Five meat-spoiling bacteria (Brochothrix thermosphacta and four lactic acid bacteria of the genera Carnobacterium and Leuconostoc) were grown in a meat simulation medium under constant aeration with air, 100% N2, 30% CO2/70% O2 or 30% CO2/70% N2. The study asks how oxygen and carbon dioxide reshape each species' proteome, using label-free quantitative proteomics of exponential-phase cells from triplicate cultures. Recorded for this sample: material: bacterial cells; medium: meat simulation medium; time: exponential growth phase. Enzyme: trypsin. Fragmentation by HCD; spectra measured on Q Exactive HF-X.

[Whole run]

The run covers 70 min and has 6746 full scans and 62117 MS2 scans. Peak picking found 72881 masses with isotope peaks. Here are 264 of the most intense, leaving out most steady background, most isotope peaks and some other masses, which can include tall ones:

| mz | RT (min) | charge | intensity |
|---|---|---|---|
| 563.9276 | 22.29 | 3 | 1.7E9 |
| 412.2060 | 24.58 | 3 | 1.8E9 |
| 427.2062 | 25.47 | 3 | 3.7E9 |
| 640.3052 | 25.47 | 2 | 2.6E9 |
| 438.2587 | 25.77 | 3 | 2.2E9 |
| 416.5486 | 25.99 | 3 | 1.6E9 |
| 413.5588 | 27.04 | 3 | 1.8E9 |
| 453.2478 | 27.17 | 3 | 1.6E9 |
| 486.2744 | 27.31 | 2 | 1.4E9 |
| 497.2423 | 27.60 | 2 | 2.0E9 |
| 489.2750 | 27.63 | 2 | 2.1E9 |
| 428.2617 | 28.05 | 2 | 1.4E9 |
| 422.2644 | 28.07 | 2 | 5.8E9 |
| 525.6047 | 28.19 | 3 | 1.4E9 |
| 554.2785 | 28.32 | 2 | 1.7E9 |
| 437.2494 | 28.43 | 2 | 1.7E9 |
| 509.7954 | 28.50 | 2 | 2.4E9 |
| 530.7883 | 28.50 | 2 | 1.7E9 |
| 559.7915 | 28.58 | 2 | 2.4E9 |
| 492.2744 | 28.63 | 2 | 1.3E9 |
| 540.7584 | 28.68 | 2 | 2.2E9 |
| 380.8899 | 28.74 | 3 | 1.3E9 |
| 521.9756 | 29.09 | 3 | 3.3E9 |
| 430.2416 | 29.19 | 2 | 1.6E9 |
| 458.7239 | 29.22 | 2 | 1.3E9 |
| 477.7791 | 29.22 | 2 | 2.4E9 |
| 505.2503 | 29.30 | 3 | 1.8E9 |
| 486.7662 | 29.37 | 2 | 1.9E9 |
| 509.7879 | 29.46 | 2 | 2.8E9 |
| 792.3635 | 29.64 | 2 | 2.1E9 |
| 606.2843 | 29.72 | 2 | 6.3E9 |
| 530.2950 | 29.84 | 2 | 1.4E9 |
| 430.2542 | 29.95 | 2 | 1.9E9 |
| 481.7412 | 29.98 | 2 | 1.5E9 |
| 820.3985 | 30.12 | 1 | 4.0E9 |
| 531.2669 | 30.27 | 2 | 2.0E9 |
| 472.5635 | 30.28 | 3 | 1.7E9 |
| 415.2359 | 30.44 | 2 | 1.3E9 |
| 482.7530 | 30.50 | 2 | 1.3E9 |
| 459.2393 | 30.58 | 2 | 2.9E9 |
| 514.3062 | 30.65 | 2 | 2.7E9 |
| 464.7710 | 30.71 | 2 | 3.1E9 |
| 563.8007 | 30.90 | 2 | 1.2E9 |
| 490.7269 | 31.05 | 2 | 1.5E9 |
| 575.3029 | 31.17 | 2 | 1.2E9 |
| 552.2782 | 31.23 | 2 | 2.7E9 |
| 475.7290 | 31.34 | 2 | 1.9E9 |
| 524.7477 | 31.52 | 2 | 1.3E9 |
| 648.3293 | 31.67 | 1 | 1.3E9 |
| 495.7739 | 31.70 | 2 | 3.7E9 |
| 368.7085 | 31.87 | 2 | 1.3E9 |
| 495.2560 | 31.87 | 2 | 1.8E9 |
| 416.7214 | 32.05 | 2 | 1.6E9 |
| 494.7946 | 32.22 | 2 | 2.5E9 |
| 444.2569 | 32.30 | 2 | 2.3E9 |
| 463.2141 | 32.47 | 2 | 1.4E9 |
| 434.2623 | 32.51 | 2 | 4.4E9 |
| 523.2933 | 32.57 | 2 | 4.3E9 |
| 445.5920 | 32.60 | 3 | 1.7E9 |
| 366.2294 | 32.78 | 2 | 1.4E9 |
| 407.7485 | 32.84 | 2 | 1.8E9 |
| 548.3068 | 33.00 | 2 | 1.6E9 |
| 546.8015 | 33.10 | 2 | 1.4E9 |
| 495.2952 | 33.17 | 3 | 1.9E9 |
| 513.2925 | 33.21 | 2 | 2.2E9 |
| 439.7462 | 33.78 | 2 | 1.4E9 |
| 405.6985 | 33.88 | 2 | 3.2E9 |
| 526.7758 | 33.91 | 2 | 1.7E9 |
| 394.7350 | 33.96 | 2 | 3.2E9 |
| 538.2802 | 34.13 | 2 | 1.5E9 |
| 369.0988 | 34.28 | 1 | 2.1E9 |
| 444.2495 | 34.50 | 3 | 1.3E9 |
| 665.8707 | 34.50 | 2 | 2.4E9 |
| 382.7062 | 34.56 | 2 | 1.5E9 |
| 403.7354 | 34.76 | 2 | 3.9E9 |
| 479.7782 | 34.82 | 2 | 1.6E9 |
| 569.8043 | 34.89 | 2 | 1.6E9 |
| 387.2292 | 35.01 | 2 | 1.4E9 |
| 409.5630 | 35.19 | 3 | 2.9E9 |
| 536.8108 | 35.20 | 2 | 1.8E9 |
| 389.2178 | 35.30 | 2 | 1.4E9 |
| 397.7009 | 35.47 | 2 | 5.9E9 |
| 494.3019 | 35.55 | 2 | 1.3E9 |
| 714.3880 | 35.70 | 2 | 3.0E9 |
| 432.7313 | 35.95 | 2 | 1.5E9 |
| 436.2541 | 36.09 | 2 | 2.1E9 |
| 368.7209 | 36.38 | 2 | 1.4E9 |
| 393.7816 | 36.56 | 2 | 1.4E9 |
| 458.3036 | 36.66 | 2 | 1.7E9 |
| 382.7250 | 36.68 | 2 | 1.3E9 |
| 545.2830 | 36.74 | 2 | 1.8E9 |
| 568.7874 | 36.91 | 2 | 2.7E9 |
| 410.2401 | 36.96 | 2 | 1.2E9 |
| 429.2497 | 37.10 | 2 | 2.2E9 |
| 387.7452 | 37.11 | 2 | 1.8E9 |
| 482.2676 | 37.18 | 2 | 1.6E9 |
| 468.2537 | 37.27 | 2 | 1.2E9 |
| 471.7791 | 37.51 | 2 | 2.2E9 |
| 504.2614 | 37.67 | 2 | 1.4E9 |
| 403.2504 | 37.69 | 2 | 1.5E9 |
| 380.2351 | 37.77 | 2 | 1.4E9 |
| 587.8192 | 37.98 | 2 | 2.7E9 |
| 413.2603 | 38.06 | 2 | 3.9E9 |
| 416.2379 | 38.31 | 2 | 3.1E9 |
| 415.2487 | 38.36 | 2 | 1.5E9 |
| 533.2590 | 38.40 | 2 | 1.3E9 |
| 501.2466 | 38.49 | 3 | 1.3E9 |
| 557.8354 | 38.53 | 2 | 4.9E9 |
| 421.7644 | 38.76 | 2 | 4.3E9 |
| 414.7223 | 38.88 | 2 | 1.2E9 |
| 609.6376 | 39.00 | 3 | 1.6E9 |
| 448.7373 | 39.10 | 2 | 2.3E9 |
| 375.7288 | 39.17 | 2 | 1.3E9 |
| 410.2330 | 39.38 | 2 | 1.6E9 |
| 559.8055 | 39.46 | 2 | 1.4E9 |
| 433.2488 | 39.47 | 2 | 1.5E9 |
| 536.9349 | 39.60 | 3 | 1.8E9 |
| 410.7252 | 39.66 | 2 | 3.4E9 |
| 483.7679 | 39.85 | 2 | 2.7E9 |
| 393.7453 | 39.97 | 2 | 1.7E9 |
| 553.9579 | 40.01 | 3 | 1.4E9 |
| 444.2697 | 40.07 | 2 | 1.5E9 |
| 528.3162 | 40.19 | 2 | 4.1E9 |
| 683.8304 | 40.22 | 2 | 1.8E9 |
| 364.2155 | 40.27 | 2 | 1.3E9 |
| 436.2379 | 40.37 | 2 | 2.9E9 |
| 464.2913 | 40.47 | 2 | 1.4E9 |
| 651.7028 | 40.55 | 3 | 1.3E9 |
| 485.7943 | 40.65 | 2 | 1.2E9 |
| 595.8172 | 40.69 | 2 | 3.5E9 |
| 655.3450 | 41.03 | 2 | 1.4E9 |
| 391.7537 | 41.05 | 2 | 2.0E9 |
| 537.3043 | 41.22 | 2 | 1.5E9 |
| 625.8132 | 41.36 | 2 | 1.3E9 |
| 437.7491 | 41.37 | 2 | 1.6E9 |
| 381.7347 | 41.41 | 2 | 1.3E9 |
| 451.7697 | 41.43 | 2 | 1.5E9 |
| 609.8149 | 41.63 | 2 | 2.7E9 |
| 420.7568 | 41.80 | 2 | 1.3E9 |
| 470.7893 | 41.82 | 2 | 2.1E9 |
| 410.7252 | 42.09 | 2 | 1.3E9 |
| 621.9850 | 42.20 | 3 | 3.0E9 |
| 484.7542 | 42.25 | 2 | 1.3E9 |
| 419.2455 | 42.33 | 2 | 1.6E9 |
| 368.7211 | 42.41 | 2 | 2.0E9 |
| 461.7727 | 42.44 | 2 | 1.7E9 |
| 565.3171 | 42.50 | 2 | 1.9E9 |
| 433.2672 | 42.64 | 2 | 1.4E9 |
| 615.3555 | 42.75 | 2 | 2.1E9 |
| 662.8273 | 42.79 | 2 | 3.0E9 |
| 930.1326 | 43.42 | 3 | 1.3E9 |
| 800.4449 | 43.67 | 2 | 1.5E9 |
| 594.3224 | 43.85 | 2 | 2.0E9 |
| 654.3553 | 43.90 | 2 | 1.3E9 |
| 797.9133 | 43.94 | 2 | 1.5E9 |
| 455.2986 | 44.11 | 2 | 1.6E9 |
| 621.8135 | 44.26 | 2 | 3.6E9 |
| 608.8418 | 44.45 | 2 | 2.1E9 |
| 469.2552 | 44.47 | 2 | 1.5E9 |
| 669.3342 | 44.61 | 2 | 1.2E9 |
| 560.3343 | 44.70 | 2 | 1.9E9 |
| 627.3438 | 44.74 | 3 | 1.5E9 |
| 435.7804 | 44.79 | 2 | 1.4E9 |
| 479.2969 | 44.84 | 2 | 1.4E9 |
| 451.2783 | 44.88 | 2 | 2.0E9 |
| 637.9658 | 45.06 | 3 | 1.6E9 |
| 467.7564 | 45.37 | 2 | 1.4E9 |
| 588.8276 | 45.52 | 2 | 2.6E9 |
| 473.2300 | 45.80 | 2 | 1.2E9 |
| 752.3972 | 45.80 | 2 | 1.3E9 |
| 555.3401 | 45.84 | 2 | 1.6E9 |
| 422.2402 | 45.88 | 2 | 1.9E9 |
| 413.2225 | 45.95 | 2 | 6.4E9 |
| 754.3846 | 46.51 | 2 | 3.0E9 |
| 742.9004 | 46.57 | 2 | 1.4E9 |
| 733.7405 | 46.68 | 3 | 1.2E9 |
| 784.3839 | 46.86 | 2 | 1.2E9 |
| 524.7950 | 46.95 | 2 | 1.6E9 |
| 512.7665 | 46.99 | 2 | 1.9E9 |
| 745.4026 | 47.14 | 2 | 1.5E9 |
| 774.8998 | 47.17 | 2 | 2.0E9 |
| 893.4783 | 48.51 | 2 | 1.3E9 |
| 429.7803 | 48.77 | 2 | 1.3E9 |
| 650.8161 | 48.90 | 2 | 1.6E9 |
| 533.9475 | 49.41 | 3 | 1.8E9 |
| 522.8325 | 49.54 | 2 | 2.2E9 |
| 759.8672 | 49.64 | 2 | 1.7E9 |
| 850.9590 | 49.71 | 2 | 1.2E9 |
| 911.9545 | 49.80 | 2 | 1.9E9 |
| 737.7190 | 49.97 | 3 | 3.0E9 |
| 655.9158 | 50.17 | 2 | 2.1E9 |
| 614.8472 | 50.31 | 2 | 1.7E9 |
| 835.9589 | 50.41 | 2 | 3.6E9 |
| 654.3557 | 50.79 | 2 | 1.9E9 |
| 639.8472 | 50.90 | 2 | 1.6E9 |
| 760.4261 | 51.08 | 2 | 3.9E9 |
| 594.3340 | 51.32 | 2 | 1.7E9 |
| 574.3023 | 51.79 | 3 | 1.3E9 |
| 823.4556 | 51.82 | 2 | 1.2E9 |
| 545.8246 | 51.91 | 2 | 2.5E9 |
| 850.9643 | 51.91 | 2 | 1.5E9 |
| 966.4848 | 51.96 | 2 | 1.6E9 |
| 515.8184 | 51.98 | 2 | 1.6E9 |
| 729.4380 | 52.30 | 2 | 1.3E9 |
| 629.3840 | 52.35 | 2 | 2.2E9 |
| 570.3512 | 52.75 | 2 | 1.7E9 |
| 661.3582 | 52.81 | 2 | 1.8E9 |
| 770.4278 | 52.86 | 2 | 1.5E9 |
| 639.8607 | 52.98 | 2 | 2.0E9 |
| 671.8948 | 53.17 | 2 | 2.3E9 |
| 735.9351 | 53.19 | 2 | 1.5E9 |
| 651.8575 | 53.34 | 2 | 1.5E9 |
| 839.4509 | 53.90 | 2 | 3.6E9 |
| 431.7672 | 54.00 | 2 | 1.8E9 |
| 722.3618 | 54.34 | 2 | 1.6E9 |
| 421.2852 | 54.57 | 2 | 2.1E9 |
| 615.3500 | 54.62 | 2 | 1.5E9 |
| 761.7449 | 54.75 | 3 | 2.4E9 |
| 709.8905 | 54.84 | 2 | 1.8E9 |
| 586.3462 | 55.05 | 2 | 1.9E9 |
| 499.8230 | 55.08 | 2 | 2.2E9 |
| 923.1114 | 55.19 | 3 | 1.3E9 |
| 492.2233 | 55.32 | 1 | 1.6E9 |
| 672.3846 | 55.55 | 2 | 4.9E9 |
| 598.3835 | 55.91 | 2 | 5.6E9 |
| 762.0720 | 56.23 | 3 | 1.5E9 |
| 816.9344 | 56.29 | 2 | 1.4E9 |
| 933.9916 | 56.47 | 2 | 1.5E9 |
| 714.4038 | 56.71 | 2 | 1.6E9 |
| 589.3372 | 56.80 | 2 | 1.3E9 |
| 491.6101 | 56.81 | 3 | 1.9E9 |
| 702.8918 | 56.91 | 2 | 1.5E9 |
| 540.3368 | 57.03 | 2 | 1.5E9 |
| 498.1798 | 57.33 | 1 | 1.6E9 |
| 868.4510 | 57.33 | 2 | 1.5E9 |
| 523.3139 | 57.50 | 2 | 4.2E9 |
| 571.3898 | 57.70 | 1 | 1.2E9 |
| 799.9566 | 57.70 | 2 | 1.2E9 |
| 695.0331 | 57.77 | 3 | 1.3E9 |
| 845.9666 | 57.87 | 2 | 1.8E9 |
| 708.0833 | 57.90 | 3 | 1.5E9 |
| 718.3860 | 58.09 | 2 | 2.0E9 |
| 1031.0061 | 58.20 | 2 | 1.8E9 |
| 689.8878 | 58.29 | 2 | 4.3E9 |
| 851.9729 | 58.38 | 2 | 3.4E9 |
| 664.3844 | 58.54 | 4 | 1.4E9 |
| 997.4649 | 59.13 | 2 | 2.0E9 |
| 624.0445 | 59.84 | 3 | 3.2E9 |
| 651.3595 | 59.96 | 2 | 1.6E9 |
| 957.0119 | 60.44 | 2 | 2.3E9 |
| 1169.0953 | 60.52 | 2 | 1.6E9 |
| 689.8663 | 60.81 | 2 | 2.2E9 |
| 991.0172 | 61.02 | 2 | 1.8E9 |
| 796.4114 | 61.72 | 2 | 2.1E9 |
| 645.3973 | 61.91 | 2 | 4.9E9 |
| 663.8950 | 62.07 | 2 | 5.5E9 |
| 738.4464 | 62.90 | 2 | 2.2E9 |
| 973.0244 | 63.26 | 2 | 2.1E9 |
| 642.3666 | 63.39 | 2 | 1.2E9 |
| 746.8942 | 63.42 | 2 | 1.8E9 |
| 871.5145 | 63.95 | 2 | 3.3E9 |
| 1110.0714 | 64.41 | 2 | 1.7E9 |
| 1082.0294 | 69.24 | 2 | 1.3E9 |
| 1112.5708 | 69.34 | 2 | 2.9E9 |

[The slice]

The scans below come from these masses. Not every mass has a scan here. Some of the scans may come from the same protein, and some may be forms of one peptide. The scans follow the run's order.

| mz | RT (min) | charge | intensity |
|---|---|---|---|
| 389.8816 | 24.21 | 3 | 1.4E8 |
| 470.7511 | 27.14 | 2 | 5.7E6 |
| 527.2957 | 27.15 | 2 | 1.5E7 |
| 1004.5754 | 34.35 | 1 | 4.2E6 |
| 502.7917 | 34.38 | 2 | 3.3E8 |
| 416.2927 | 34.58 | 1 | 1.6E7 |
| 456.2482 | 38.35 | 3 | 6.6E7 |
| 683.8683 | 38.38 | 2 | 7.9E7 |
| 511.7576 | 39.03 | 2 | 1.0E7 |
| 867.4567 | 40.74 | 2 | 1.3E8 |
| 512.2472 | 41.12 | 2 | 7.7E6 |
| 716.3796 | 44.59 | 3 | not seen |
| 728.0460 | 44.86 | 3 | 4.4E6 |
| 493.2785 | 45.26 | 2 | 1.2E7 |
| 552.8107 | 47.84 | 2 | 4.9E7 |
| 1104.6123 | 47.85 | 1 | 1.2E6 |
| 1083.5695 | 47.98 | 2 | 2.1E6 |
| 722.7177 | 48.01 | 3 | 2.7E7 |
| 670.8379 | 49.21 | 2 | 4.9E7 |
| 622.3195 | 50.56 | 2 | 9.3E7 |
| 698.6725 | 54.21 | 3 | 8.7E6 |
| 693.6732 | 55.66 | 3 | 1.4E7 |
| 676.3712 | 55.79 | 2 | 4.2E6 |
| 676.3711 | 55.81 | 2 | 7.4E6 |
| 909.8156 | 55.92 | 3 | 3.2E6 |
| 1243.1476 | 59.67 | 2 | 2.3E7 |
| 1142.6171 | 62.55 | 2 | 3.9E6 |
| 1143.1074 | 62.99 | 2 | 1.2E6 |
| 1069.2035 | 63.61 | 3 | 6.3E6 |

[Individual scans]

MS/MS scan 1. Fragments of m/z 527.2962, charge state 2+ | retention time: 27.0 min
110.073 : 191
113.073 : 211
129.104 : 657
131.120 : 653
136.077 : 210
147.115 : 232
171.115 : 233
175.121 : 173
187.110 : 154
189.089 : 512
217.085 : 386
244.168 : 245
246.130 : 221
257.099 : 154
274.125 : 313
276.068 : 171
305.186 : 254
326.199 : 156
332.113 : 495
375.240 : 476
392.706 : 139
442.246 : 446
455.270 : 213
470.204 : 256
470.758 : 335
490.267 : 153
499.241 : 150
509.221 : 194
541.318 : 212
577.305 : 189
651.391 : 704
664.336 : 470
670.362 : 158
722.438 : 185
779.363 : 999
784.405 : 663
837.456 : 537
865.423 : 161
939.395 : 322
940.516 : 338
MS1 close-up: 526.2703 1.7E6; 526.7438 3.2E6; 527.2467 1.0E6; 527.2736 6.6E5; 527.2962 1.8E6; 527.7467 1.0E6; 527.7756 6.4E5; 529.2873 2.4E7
Shortlist:
* LGVNEVHGTK (99%)
Ion assignments:
* 110.073 = imm H
* 129.104 = y1-H2O
* 147.115 = y1
* 171.115 = b2
* 305.186 = y3
* 392.706 = y7^2
* 442.246 = y4
* 541.318 = y5
* 670.362 = y6
* 784.405 = y7

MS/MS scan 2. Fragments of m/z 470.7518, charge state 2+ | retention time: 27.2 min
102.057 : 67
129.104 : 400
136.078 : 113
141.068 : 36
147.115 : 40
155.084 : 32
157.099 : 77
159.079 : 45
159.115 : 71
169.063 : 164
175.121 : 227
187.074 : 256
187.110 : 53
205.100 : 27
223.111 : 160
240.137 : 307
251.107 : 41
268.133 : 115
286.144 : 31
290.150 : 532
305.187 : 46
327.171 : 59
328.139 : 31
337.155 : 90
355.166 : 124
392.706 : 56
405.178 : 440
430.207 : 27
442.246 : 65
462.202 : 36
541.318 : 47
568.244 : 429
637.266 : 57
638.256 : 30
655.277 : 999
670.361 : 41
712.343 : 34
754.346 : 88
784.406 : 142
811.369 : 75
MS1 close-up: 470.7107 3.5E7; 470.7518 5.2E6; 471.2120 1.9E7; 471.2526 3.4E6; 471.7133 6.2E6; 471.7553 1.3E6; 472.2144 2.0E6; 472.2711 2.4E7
Compared with scan 1, the neutral mass is about 113.09 Da lighter. The two peak together, so the shorter may have broken off the longer in the ion source. The peaks in common include scan 1's y1, y3, y4, y5, y6, y7 and y7^2.
Shortlist:
* GVNEVHGTK (95%)
Ion assignments:
* 102.057 = imm E
* 129.104 = a2
* 147.115 = y1
* 157.099 = b2
* 305.187 = y3
* 327.171 = y6-NH3^2
* 392.706 = y7^2
* 442.246 = y4
* 541.318 = y5
* 670.361 = y6
* 784.406 = y7

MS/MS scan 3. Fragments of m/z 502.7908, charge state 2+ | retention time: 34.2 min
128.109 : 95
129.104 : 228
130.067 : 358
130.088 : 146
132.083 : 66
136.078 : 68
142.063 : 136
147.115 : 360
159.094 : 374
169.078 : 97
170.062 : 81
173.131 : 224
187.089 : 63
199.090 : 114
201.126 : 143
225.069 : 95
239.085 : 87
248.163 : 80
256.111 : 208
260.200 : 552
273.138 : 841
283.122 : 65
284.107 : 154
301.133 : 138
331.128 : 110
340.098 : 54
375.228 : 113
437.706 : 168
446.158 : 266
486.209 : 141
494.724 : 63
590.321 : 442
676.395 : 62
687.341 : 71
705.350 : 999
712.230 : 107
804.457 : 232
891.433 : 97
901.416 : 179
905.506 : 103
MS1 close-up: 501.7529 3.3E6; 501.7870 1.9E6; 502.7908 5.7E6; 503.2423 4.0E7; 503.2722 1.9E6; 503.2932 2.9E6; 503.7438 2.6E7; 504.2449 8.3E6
Shortlist:
* VTGATLVDTK (99%)
Ion assignments:
* 129.104 = y1-H2O
* 130.088 = y1-NH3
* 147.115 = y1
* 173.131 = a2
* 201.126 = b2
* 248.163 = y2
* 676.395 = y6
* 804.457 = y8
* 905.506 = y9

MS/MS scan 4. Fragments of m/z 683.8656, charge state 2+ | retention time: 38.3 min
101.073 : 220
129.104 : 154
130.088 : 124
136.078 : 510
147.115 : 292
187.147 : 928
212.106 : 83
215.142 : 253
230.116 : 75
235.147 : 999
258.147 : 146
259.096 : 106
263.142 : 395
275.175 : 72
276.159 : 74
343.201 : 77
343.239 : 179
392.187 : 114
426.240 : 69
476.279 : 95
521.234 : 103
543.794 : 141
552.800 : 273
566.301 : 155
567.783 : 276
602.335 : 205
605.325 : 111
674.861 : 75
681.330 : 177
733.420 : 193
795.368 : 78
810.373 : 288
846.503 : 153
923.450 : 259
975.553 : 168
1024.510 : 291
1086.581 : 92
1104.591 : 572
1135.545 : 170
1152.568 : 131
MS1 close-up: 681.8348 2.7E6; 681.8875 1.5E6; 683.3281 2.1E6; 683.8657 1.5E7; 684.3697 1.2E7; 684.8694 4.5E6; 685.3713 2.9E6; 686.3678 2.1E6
Shortlist:
* YVEELKESLEK (99%)
Ion assignments:
* 129.104 = y1-H2O
* 130.088 = y1-NH3
* 136.078 = imm Y
* 147.115 = y1
* 235.147 = a2
* 258.147 = y2-H2O
* 259.096 = int. EE
* 263.142 = b2
* 276.159 = y2
* 392.187 = b3
* 476.279 = y4
* 521.234 = b4
* 543.794 = y9-H2O^2
* 552.800 = y9^2
* 602.335 = y10^2
* 605.325 = y5
* 674.861 = prec-H2O^2
* 733.420 = y6
* 846.503 = y7
* 975.553 = y8
* 1086.581 = y9-H2O
* 1104.591 = y9
Further peaks fit a co-eluting peptide: TIQTLEDYQQK/2 at m/z 683.86, with b2 215.142, y2 275.175, b3 343.201, y4 566.301, y5 681.330, y6 810.373, y8 1024.510, y9 1152.568

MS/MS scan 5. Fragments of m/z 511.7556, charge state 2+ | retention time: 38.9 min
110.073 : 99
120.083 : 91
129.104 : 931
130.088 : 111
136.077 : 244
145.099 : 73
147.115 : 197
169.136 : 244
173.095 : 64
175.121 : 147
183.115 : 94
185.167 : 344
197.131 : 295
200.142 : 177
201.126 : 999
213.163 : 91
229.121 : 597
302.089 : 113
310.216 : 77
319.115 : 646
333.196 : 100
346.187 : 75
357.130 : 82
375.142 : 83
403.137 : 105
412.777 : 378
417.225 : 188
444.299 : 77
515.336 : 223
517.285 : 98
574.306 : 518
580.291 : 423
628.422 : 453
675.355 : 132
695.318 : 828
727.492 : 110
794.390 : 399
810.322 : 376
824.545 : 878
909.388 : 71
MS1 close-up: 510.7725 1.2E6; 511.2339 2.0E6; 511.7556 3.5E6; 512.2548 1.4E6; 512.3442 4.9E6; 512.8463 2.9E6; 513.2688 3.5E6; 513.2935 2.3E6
Shortlist:
* DLVDYANGR (99%)
Ion assignments:
* 136.077 = imm Y
* 175.121 = y1
* 201.126 = a2
* 229.121 = b2
* 346.187 = y3
* 417.225 = y4
* 580.291 = y5
* 695.318 = y6
* 794.390 = y7

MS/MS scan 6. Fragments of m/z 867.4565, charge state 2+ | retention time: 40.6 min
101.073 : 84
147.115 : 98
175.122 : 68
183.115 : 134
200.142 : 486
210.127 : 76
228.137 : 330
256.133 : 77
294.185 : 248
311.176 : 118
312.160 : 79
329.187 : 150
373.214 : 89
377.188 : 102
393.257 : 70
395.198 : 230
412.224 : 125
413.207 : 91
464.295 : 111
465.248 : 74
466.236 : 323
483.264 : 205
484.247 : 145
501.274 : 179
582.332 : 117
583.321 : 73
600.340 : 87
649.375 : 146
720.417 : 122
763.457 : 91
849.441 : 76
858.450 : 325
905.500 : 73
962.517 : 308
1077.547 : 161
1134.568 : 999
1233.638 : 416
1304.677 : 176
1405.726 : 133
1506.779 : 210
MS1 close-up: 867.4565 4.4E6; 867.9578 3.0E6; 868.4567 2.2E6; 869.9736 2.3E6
Shortlist:
* QVTTAVGDGGQAGQAVFK (99%)
Ion assignments:
* 101.073 = a1
* 147.115 = y1
* 200.142 = a2
* 210.127 = b2-H2O
* 228.137 = b2
* 294.185 = y2
* 311.176 = b3-H2O
* 312.160 = b3-NH3
* 329.187 = b3
* 373.214 = int. VTTA
* 393.257 = y3
* 412.224 = b4-H2O
* 413.207 = b4-NH3
* 464.295 = y4
* 483.264 = b5-H2O
* 484.247 = b5-NH3
* 501.274 = b5
* 582.332 = b6-H2O
* 583.321 = b6-NH3
* 600.340 = b6
* 649.375 = y6
* 720.417 = y7
* 858.450 = prec-H2O^2
* 905.500 = y9
* 962.517 = y10
* 1077.547 = y11
* 1134.568 = y12
* 1233.638 = y13
* 1304.677 = y14
* 1405.726 = y15
* 1506.779 = y16

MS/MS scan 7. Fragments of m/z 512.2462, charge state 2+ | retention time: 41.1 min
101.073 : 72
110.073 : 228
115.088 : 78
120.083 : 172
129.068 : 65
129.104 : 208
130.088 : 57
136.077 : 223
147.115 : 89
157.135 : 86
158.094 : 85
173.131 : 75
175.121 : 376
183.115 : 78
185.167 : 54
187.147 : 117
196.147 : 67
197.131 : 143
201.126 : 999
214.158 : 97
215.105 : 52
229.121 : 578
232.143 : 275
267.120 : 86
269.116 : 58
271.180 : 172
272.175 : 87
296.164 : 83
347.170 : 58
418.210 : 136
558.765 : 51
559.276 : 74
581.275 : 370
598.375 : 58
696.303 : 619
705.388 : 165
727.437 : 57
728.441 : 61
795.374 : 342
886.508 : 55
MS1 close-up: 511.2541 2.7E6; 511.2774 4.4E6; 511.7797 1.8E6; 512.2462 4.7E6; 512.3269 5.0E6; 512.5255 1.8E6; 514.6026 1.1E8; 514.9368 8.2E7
Compared with scan 5, this peptide measures about 0.98 Da heavier. The peaks in common include scan 5's b2 and y1. Shifted by that mass: that scan's y3 to 347.170, y4 to 418.210, y5 to 581.275, y6 to 696.303, y7 to 795.374.
Shortlist:
* DLVDYAN(+0.98)GR (99%)
Ion assignments:
* 136.077 = imm Y
* 158.094 = y1-NH3
* 175.121 = y1
* 201.126 = a2
* 215.105 = int. VD
* 229.121 = b2
* 232.143 = y2
* 347.170 = y3
* 418.210 = y4
* 581.275 = y5
* 696.303 = y6
* 795.374 = y7

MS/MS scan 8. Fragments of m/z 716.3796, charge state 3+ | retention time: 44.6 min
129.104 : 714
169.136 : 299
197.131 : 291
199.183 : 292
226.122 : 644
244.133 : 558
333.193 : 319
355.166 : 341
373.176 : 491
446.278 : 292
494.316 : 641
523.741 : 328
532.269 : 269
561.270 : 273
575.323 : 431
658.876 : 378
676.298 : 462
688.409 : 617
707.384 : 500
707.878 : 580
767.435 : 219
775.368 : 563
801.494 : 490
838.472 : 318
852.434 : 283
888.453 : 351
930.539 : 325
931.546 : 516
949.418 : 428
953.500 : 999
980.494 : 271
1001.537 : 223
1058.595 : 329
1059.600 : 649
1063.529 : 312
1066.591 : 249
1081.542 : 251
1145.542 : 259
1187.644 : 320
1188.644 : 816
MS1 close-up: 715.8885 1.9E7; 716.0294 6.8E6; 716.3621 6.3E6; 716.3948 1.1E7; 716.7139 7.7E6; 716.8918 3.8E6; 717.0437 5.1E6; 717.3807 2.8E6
Shortlist:
* ILTHGGSADQTIDAC(+57.02)LPHLK (90%)
Ion assignments:
* 129.104 = y1-H2O
* 199.183 = a2
* 494.316 = y4
* 532.269 = b11-H2O^2
* 767.435 = y6
* 838.472 = y7
* 852.434 = b9
* 953.500 = y8
* 980.494 = b10
* 1063.529 = b11-H2O
* 1066.591 = y9
* 1081.542 = b11

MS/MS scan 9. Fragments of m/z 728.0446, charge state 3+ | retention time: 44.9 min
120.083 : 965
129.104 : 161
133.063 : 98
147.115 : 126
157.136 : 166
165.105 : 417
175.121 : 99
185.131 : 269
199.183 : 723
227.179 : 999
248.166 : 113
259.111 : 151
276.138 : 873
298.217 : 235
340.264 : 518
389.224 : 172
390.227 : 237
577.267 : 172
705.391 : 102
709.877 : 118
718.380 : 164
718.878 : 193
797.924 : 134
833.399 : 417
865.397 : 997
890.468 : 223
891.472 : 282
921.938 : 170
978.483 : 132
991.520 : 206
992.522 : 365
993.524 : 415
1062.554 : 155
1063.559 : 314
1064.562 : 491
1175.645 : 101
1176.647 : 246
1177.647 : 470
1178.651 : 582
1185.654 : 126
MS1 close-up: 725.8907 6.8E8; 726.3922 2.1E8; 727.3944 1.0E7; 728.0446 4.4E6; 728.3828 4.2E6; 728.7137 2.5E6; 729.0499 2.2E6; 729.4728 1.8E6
Shortlist:
* IIILPGGGVHQDNC(+57.02)EM(+15.99)IATK (60%)
* another sequence or form (40%)
Ion assignments:
* 129.104 = y1-H2O
* 147.115 = y1
* 199.183 = a2
* 227.179 = b2
* 248.166 = y2
* 340.264 = b3
* 833.399 = y16-CH4SO^2
* 865.397 = y16^2
* 921.938 = y17^2
* 978.483 = y18^2

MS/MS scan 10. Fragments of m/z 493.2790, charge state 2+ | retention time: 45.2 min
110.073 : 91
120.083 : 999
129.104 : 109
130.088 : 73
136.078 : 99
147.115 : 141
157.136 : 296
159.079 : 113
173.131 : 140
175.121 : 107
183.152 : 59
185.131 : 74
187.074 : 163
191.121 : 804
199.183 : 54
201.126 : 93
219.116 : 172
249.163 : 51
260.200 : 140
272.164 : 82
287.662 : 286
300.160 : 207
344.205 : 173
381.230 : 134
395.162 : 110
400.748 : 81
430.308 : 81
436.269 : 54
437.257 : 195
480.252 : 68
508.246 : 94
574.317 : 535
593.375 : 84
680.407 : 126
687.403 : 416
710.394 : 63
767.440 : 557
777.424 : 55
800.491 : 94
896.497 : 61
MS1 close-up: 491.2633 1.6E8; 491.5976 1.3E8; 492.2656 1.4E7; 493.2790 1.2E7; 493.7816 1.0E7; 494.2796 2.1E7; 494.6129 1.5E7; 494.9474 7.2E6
Shortlist:
* AFSSYGIIK (99%)
Ion assignments:
* 120.083 = imm F
* 129.104 = y1-H2O
* 130.088 = y1-NH3
* 136.078 = imm Y
* 147.115 = y1
* 191.121 = a2
* 219.116 = b2
* 260.200 = y2
* 395.162 = int. SSYG
* 430.308 = y4
* 593.375 = y5
* 680.407 = y6
* 767.440 = y7
* 896.497 = y8-H2O

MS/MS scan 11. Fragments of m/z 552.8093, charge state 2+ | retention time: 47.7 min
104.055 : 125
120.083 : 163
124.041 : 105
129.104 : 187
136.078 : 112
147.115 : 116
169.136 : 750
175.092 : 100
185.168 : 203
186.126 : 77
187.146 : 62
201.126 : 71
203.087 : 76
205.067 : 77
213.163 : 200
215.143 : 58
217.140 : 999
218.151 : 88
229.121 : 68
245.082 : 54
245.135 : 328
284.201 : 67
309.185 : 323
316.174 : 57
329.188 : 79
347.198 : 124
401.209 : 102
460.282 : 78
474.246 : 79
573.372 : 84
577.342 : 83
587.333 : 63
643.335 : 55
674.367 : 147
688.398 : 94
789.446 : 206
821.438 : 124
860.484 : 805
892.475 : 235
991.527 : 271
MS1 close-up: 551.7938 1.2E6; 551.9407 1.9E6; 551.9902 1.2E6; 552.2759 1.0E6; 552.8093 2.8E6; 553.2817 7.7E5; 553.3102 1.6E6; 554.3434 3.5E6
Shortlist:
* IMATDLIEAK (99%)
Ion assignments:
* 104.055 = imm M
* 129.104 = y1-H2O
* 147.115 = y1
* 175.092 = int. MA-CO
* 201.126 = y2-NH3
* 203.087 = int. MA
* 217.140 = a2
* 218.151 = y2
* 229.121 = int. DL
* 245.135 = b2
* 316.174 = b3
* 329.188 = y3-H2O
* 347.198 = y3
* 401.209 = int. ATDL
* 460.282 = y4
* 573.372 = y5
* 688.398 = y6
* 789.446 = y7
* 860.484 = y8
* 991.527 = y9
Further peaks fit a co-eluting peptide: VLAFSIANNR/2 at m/z 552.82, with b2 213.163, b3 284.201, y4 474.246, y5 587.333, y6 674.367, y7 821.438, y8 892.475

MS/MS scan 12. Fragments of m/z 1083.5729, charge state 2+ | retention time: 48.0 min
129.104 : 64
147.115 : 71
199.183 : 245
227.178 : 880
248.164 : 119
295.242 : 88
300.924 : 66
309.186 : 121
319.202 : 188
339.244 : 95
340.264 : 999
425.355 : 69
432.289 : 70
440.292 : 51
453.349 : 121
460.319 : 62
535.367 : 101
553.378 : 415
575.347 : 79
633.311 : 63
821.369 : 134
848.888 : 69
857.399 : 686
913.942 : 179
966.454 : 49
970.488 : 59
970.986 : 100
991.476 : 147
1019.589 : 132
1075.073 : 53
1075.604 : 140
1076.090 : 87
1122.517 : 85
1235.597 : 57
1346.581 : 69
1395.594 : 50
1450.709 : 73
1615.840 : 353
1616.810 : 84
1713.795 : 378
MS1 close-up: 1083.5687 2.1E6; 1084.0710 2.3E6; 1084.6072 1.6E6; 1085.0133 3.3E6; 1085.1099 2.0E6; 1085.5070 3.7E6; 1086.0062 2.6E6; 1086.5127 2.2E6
Shortlist:
* IIILPGGGVHQDNC(+57.02)EMIATK (90%)
Ion assignments:
* 129.104 = y1-H2O
* 147.115 = y1
* 199.183 = a2
* 227.178 = b2
* 248.164 = y2
* 319.202 = y3
* 340.264 = b3
* 425.355 = a4
* 432.289 = y4
* 453.349 = b4
* 848.888 = y16-NH3^2
* 857.399 = y16^2
* 913.942 = y17^2
* 966.454 = y8
* 970.488 = y18^2
* 970.986 = y18^2 M+1
* 1713.795 = y16

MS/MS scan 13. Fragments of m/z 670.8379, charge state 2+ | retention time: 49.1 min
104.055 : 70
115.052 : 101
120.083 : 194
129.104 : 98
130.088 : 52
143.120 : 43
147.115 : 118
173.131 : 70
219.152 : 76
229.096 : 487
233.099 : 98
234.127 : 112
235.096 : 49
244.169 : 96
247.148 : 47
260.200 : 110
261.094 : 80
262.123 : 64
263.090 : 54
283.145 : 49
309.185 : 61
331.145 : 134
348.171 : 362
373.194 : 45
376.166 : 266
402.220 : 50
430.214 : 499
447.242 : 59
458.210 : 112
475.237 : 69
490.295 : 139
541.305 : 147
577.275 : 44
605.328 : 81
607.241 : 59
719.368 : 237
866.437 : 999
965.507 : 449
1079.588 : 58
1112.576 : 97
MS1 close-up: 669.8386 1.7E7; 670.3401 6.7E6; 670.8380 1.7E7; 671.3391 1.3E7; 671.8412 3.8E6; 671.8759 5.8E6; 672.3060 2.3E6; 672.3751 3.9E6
Shortlist:
* GGNFVFNDTELK (99%)
Ion assignments:
* 115.052 = b2
* 120.083 = imm F
* 129.104 = y1-H2O
* 130.088 = y1-NH3
* 147.115 = y1
* 219.152 = int. FV-CO
* 229.096 = b3
* 234.127 = int. NF-CO
* 247.148 = int. FV
* 260.200 = y2
* 262.123 = int. NF
* 348.171 = a4
* 376.166 = b4
* 447.242 = a5
* 458.210 = b5-NH3
* 475.237 = b5
* 490.295 = y4
* 605.328 = y5
* 719.368 = y6
* 866.437 = y7
* 965.507 = y8
* 1112.576 = y9

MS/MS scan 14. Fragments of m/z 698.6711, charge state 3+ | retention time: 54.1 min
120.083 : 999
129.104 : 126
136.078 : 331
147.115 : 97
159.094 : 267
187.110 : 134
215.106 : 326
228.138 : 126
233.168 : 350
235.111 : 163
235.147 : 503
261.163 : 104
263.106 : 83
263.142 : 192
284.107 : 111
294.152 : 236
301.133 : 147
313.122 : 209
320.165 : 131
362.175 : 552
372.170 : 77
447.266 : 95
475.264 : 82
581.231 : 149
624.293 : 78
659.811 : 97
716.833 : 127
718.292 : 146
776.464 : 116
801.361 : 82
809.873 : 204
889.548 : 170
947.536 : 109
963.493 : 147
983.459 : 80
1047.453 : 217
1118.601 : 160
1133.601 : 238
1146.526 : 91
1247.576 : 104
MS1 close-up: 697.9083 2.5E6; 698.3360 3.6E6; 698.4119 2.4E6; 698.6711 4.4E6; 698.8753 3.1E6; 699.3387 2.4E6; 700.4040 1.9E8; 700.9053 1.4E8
Shortlist:
* VDFIWNATVSEIHGDDM(+15.99)K picked at isotope +1 (99%)
Ion assignments:
* 120.083 = imm F
* 129.104 = y1-H2O
* 147.115 = y1
* 159.094 = imm W
* 187.110 = a2
* 215.106 = b2
* 233.168 = int. FI-CO
* 235.111 = int. DF-CO
* 261.163 = int. FI
* 263.106 = int. DF
* 294.152 = y2
* 301.133 = int. WN
* 362.175 = b3
* 372.170 = int. WNA
* 447.266 = a4
* 475.264 = b4
* 581.231 = y5
* 624.293 = y11^2
* 659.811 = y12^2
* 716.833 = y13^2
* 718.292 = y6
* 801.361 = y14-NH3^2
* 809.873 = y14^2
* 983.459 = y9-CH4SO
* 1047.453 = y9
* 1146.526 = y10
* 1247.576 = y11

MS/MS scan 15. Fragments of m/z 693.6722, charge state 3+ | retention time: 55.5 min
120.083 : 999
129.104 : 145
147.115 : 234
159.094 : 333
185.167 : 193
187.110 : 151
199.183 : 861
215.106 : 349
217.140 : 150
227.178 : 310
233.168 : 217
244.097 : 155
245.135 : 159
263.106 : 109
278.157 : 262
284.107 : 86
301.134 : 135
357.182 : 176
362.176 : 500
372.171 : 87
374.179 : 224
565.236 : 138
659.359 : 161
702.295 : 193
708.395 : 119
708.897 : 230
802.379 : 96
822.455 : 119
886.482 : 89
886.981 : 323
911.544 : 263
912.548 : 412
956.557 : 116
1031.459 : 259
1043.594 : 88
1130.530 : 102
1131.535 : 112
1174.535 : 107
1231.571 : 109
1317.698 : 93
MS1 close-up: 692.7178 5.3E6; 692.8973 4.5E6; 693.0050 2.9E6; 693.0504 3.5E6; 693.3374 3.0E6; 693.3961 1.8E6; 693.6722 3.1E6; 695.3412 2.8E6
Shortlist:
* VDFIWNATVSEIHGDDMK picked at isotope +2 (85%)
* VDFIWN(+0.98)ATVSEIHGDDMK picked at isotope +1 (10%)
Ion assignments, taking the likeliest candidate:
* 120.083 = imm F
* 129.104 = y1-H2O
* 147.115 = y1
* 159.094 = imm W
* 187.110 = a2
* 215.106 = b2
* 263.106 = int. DF
* 278.157 = y2
* 301.134 = int. WN
* 362.176 = b3
* 372.171 = int. WNA
* 565.236 = y5
* 702.295 = y6
* 1031.459 = y9
* 1130.530 = y10
* 1131.535 = y10 M+1
* 1231.571 = y11

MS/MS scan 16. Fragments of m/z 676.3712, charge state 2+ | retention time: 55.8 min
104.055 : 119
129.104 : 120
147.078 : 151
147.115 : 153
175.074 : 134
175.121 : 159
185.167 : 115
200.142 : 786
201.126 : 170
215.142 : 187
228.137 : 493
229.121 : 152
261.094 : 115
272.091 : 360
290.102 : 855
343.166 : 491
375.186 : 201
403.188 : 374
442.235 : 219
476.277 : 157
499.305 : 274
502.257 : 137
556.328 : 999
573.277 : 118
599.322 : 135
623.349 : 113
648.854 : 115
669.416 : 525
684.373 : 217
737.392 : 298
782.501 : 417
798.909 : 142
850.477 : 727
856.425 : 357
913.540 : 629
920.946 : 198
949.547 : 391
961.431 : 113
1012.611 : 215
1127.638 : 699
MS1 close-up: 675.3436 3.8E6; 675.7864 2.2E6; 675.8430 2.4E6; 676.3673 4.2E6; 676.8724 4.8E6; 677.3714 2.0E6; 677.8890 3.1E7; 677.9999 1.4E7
Shortlist:
* SSDLVINFTLDK (99%)
Ion assignments:
* 129.104 = y1-H2O
* 147.078 = a2
* 147.115 = y1
* 175.074 = b2
* 272.091 = b3-H2O
* 290.102 = b3
* 403.188 = b4
* 476.277 = y4
* 502.257 = b5
* 623.349 = y5
* 737.392 = y6
* 850.477 = y7
* 949.547 = y8

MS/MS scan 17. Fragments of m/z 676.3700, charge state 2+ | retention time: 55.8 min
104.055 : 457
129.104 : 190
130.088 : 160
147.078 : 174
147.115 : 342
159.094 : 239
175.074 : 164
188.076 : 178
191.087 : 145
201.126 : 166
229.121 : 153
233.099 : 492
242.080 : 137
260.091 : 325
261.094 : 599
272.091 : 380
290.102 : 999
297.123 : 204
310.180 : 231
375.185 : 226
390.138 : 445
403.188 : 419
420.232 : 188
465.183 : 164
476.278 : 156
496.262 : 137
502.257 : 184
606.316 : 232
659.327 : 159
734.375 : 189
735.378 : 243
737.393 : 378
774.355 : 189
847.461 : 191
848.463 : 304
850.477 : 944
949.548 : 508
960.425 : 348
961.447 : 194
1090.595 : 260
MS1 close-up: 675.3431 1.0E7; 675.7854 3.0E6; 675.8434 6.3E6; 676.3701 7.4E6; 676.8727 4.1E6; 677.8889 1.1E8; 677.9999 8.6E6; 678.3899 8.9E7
The same precursor as scan 16 and at about the same time. Recurring here: scan 16's b3, b4, b5, y1, y4, y6, y7 and y8.
Shortlist:
* SSDLVINFTLDK (99%)
Ion assignments:
* 129.104 = y1-H2O
* 130.088 = y1-NH3
* 147.078 = a2
* 147.115 = y1
* 175.074 = b2
* 201.126 = int. DL-CO
* 229.121 = int. DL
* 272.091 = b3-H2O
* 290.102 = b3
* 403.188 = b4
* 476.278 = y4
* 502.257 = b5
* 606.316 = y5-NH3
* 737.393 = y6
* 850.477 = y7
* 949.548 = y8
* 1090.595 = b10
Further peaks fit a co-eluting peptide: MEELIQWC(+57.02)IK/2 at m/z 675.34, with b2 261.094, b3 390.138, y3 420.232, y5 734.375, y6 847.461

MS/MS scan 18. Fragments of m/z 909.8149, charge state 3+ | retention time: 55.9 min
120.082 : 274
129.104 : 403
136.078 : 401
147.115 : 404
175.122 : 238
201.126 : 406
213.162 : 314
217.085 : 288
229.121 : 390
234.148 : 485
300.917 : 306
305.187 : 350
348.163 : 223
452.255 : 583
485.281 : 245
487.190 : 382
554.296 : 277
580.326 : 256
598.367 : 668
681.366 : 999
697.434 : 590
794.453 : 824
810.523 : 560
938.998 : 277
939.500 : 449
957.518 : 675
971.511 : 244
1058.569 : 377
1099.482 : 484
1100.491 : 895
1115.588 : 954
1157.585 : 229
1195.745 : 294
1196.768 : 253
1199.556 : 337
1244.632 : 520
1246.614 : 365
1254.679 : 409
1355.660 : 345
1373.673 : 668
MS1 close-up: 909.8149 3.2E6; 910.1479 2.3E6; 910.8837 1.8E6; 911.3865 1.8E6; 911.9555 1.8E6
Shortlist:
* NKELIVIGGGDSAVEEGTYLTQFASK picked at isotope +1 (99%)
Ion assignments:
* 120.082 = imm F
* 129.104 = y1-H2O
* 136.078 = imm Y
* 147.115 = y1
* 201.126 = int. VE-CO
* 213.162 = int. IV
* 229.121 = int. VE
* 234.148 = y2
* 305.187 = y3
* 452.255 = y4
* 485.281 = b4
* 598.367 = b5
* 681.366 = y6
* 697.434 = b6
* 794.453 = y7
* 810.523 = b7
* 939.500 = y8-H2O
* 957.518 = y8
* 1058.569 = y9
* 1115.588 = y10
* 1244.632 = y11
* 1254.679 = b13
* 1355.660 = y12-H2O
* 1373.673 = y12

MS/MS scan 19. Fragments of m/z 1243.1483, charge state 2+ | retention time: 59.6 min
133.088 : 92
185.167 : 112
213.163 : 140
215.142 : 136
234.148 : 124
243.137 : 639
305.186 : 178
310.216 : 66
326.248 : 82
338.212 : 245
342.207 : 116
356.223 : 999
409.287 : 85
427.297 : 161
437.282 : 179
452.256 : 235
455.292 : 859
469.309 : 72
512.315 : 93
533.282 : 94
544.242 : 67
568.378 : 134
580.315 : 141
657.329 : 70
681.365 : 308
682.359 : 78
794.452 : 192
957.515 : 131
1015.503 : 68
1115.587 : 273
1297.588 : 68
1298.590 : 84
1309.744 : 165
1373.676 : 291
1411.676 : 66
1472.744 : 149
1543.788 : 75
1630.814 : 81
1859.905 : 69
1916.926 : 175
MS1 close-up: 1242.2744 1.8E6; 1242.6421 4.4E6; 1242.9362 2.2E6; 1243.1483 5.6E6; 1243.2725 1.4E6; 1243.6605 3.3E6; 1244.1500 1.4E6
Shortlist:
* ELIVIGGGDSAVEEGTYLTQFASK picked at isotope +1 (99%)
Ion assignments:
* 185.167 = int. IV-CO
* 213.163 = int. IV
* 215.142 = a2
* 234.148 = y2
* 243.137 = b2
* 305.186 = y3
* 326.248 = int. LIV
* 338.212 = b3-H2O
* 356.223 = b3
* 427.297 = a4
* 437.282 = b4-H2O
* 452.256 = y4
* 455.292 = b4
* 568.378 = b5
* 580.315 = y5
* 681.365 = y6
* 794.452 = y7
* 957.515 = y8
* 1015.503 = y20^2
* 1115.587 = y10
* 1373.676 = y12
* 1472.744 = y13
* 1543.788 = y14
* 1630.814 = y15
* 1859.905 = y18
* 1916.926 = y19

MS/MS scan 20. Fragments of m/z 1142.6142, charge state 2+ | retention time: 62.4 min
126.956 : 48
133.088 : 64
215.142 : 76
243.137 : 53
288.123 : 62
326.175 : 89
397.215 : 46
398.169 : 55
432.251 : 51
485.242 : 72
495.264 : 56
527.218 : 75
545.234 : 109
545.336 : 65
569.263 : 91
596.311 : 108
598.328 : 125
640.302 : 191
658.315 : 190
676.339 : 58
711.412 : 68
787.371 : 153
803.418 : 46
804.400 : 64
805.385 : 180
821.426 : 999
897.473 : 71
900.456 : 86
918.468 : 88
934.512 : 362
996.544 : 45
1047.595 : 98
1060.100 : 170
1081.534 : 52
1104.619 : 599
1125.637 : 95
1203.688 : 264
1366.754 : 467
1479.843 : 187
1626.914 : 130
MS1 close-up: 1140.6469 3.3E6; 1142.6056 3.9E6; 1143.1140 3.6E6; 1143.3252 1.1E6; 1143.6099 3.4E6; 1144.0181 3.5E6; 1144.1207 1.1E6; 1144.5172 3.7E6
Shortlist:
* EITADGAFIYVGILPQTNSFK (99%)
Ion assignments:
* 215.142 = a2
* 243.137 = b2
* 288.123 = int. TAD
* 326.175 = b3-H2O
* 397.215 = b4-H2O
* 495.264 = y4
* 569.263 = b6-H2O
* 596.311 = y5
* 640.302 = b7-H2O
* 658.315 = b7
* 787.371 = b8-H2O
* 803.418 = y7-H2O
* 804.400 = y7-NH3
* 805.385 = b8
* 821.426 = y7
* 900.456 = b9-H2O
* 918.468 = b9
* 934.512 = y8
* 1047.595 = y9
* 1081.534 = b10
* 1104.619 = y10
* 1203.688 = y11
* 1366.754 = y12
* 1479.843 = y13
* 1626.914 = y14

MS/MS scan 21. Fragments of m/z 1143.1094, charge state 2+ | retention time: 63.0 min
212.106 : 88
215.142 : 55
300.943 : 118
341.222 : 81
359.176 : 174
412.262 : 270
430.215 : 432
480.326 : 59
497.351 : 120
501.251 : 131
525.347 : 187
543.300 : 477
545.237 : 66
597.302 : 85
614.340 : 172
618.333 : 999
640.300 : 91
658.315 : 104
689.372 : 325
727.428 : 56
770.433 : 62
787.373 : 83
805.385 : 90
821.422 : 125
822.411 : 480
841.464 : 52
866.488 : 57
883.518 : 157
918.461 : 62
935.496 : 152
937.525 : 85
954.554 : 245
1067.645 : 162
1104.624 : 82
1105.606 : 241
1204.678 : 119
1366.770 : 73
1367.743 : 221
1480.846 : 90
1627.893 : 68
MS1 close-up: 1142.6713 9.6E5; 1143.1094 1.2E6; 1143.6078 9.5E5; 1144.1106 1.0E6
Relative to scan 20, the neutral mass is about 0.99 Da heavier. Shared peaks include that scan's b7 and b8. Moved by the same mass: scan 20's y5 to 597.302, y7 to 822.411, y8 to 935.496, y10 to 1105.606, y11 to 1204.678.
Shortlist:
* EITADGAFIYVGILPQTN(+0.98)SFK (80%)
* another sequence or form (20%)
Ion assignments:
* 215.142 = a2
* 597.302 = y5
* 640.300 = b7-H2O
* 658.315 = b7
* 787.373 = b8-H2O
* 805.385 = b8
* 822.411 = y7
* 841.464 = y15-NH3^2
* 935.496 = y8
* 1105.606 = y10
* 1204.678 = y11
* 1367.743 = y12
* 1627.893 = y14

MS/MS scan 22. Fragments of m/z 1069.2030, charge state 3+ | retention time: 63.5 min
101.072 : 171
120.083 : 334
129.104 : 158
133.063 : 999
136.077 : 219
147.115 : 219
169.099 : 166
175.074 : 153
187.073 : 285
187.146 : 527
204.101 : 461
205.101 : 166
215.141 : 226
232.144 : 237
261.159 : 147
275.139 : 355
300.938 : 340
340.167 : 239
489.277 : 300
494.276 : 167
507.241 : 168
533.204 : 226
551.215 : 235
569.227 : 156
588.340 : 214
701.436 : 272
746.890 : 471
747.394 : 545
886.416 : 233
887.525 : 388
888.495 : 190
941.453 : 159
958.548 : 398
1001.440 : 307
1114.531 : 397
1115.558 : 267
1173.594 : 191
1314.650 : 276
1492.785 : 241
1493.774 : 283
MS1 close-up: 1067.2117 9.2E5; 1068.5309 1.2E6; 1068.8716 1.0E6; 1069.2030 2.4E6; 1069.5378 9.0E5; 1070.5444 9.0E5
Shortlist: unassigned

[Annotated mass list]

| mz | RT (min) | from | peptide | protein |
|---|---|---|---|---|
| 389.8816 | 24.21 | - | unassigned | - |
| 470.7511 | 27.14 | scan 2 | GVNEVHGTK | cutC |
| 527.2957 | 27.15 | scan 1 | LGVNEVHGTK | cutC |
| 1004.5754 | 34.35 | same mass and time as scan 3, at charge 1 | VTGATLVDTK | trxB |
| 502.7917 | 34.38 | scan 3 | VTGATLVDTK | trxB |
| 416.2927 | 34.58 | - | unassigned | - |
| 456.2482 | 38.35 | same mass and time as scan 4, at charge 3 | YVEELKESLEK | trxB |
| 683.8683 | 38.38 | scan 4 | YVEELKESLEK | trxB |
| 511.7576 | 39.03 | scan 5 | DLVDYANGR | cutC |
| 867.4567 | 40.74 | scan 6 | QVTTAVGDGGQAGQAVFK | trxB |
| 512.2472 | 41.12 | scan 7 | DLVDYAN(+0.98)GR | cutC |
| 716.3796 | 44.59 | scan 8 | ILTHGGSADQTIDAC(+57.02)LPHLK | cutC |
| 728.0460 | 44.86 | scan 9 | IIILPGGGVHQDNC(+57.02)EM(+15.99)IATK (uncertain) | cutC, if the peptide is right |
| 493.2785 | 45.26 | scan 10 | AFSSYGIIK | DUF1310 domain-containing protein (A0AAW8R7F6) |
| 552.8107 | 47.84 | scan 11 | IMATDLIEAK | cutC |
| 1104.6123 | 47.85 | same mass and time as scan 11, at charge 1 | IMATDLIEAK | cutC |
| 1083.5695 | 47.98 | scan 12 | IIILPGGGVHQDNC(+57.02)EMIATK | cutC |
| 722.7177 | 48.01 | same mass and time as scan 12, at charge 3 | IIILPGGGVHQDNC(+57.02)EMIATK | cutC |
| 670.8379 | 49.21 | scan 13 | GGNFVFNDTELK | cutC |
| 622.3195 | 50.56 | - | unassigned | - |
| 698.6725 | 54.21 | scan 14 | VDFIWNATVSEIHGDDM(+15.99)K picked at isotope +1 | trxB |
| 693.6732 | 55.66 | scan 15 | VDFIWNATVSEIHGDDMK picked at isotope +2 | trxB |
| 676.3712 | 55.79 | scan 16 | SSDLVINFTLDK | DUF1310 domain-containing protein (A0AAW8R7F6) |
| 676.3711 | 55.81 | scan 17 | SSDLVINFTLDK | DUF1310 domain-containing protein (A0AAW8R7F6) |
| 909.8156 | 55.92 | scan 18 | NKELIVIGGGDSAVEEGTYLTQFASK picked at isotope +1 | trxB |
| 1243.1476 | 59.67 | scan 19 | ELIVIGGGDSAVEEGTYLTQFASK picked at isotope +1 | trxB |
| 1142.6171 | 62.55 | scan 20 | EITADGAFIYVGILPQTNSFK | trxB |
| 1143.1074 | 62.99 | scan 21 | EITADGAFIYVGILPQTN(+0.98)SFK (uncertain) | trxB, if the peptide is right |
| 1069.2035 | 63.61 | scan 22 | unassigned | - |

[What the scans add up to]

- Scans 1, 2, 5, 7, 8, 11, 12 and 13: 7 peptides of PF03932 family protein CutC (cutC, A0A5F0ME39). These scans cover residues 65-86 and 150-208 of its 213 residues. Scan 9 may belong here too.
- Scans 3, 4, 6, 14, 15, 18, 19 and 20: 7 peptides of Thioredoxin reductase (trxB, A0A2R7ZY51). These scans cover residues 146-171, 197-224, 230-250 and 287-315 of its 315 residues. Scan 21 may belong here too.
- Scans 10, 16 and 17: 2 peptides of DUF1310 domain-containing protein (MX635_00210, A0AAW8R7F6). These scans cover residues 56-64 and 90-101 of its 127 residues.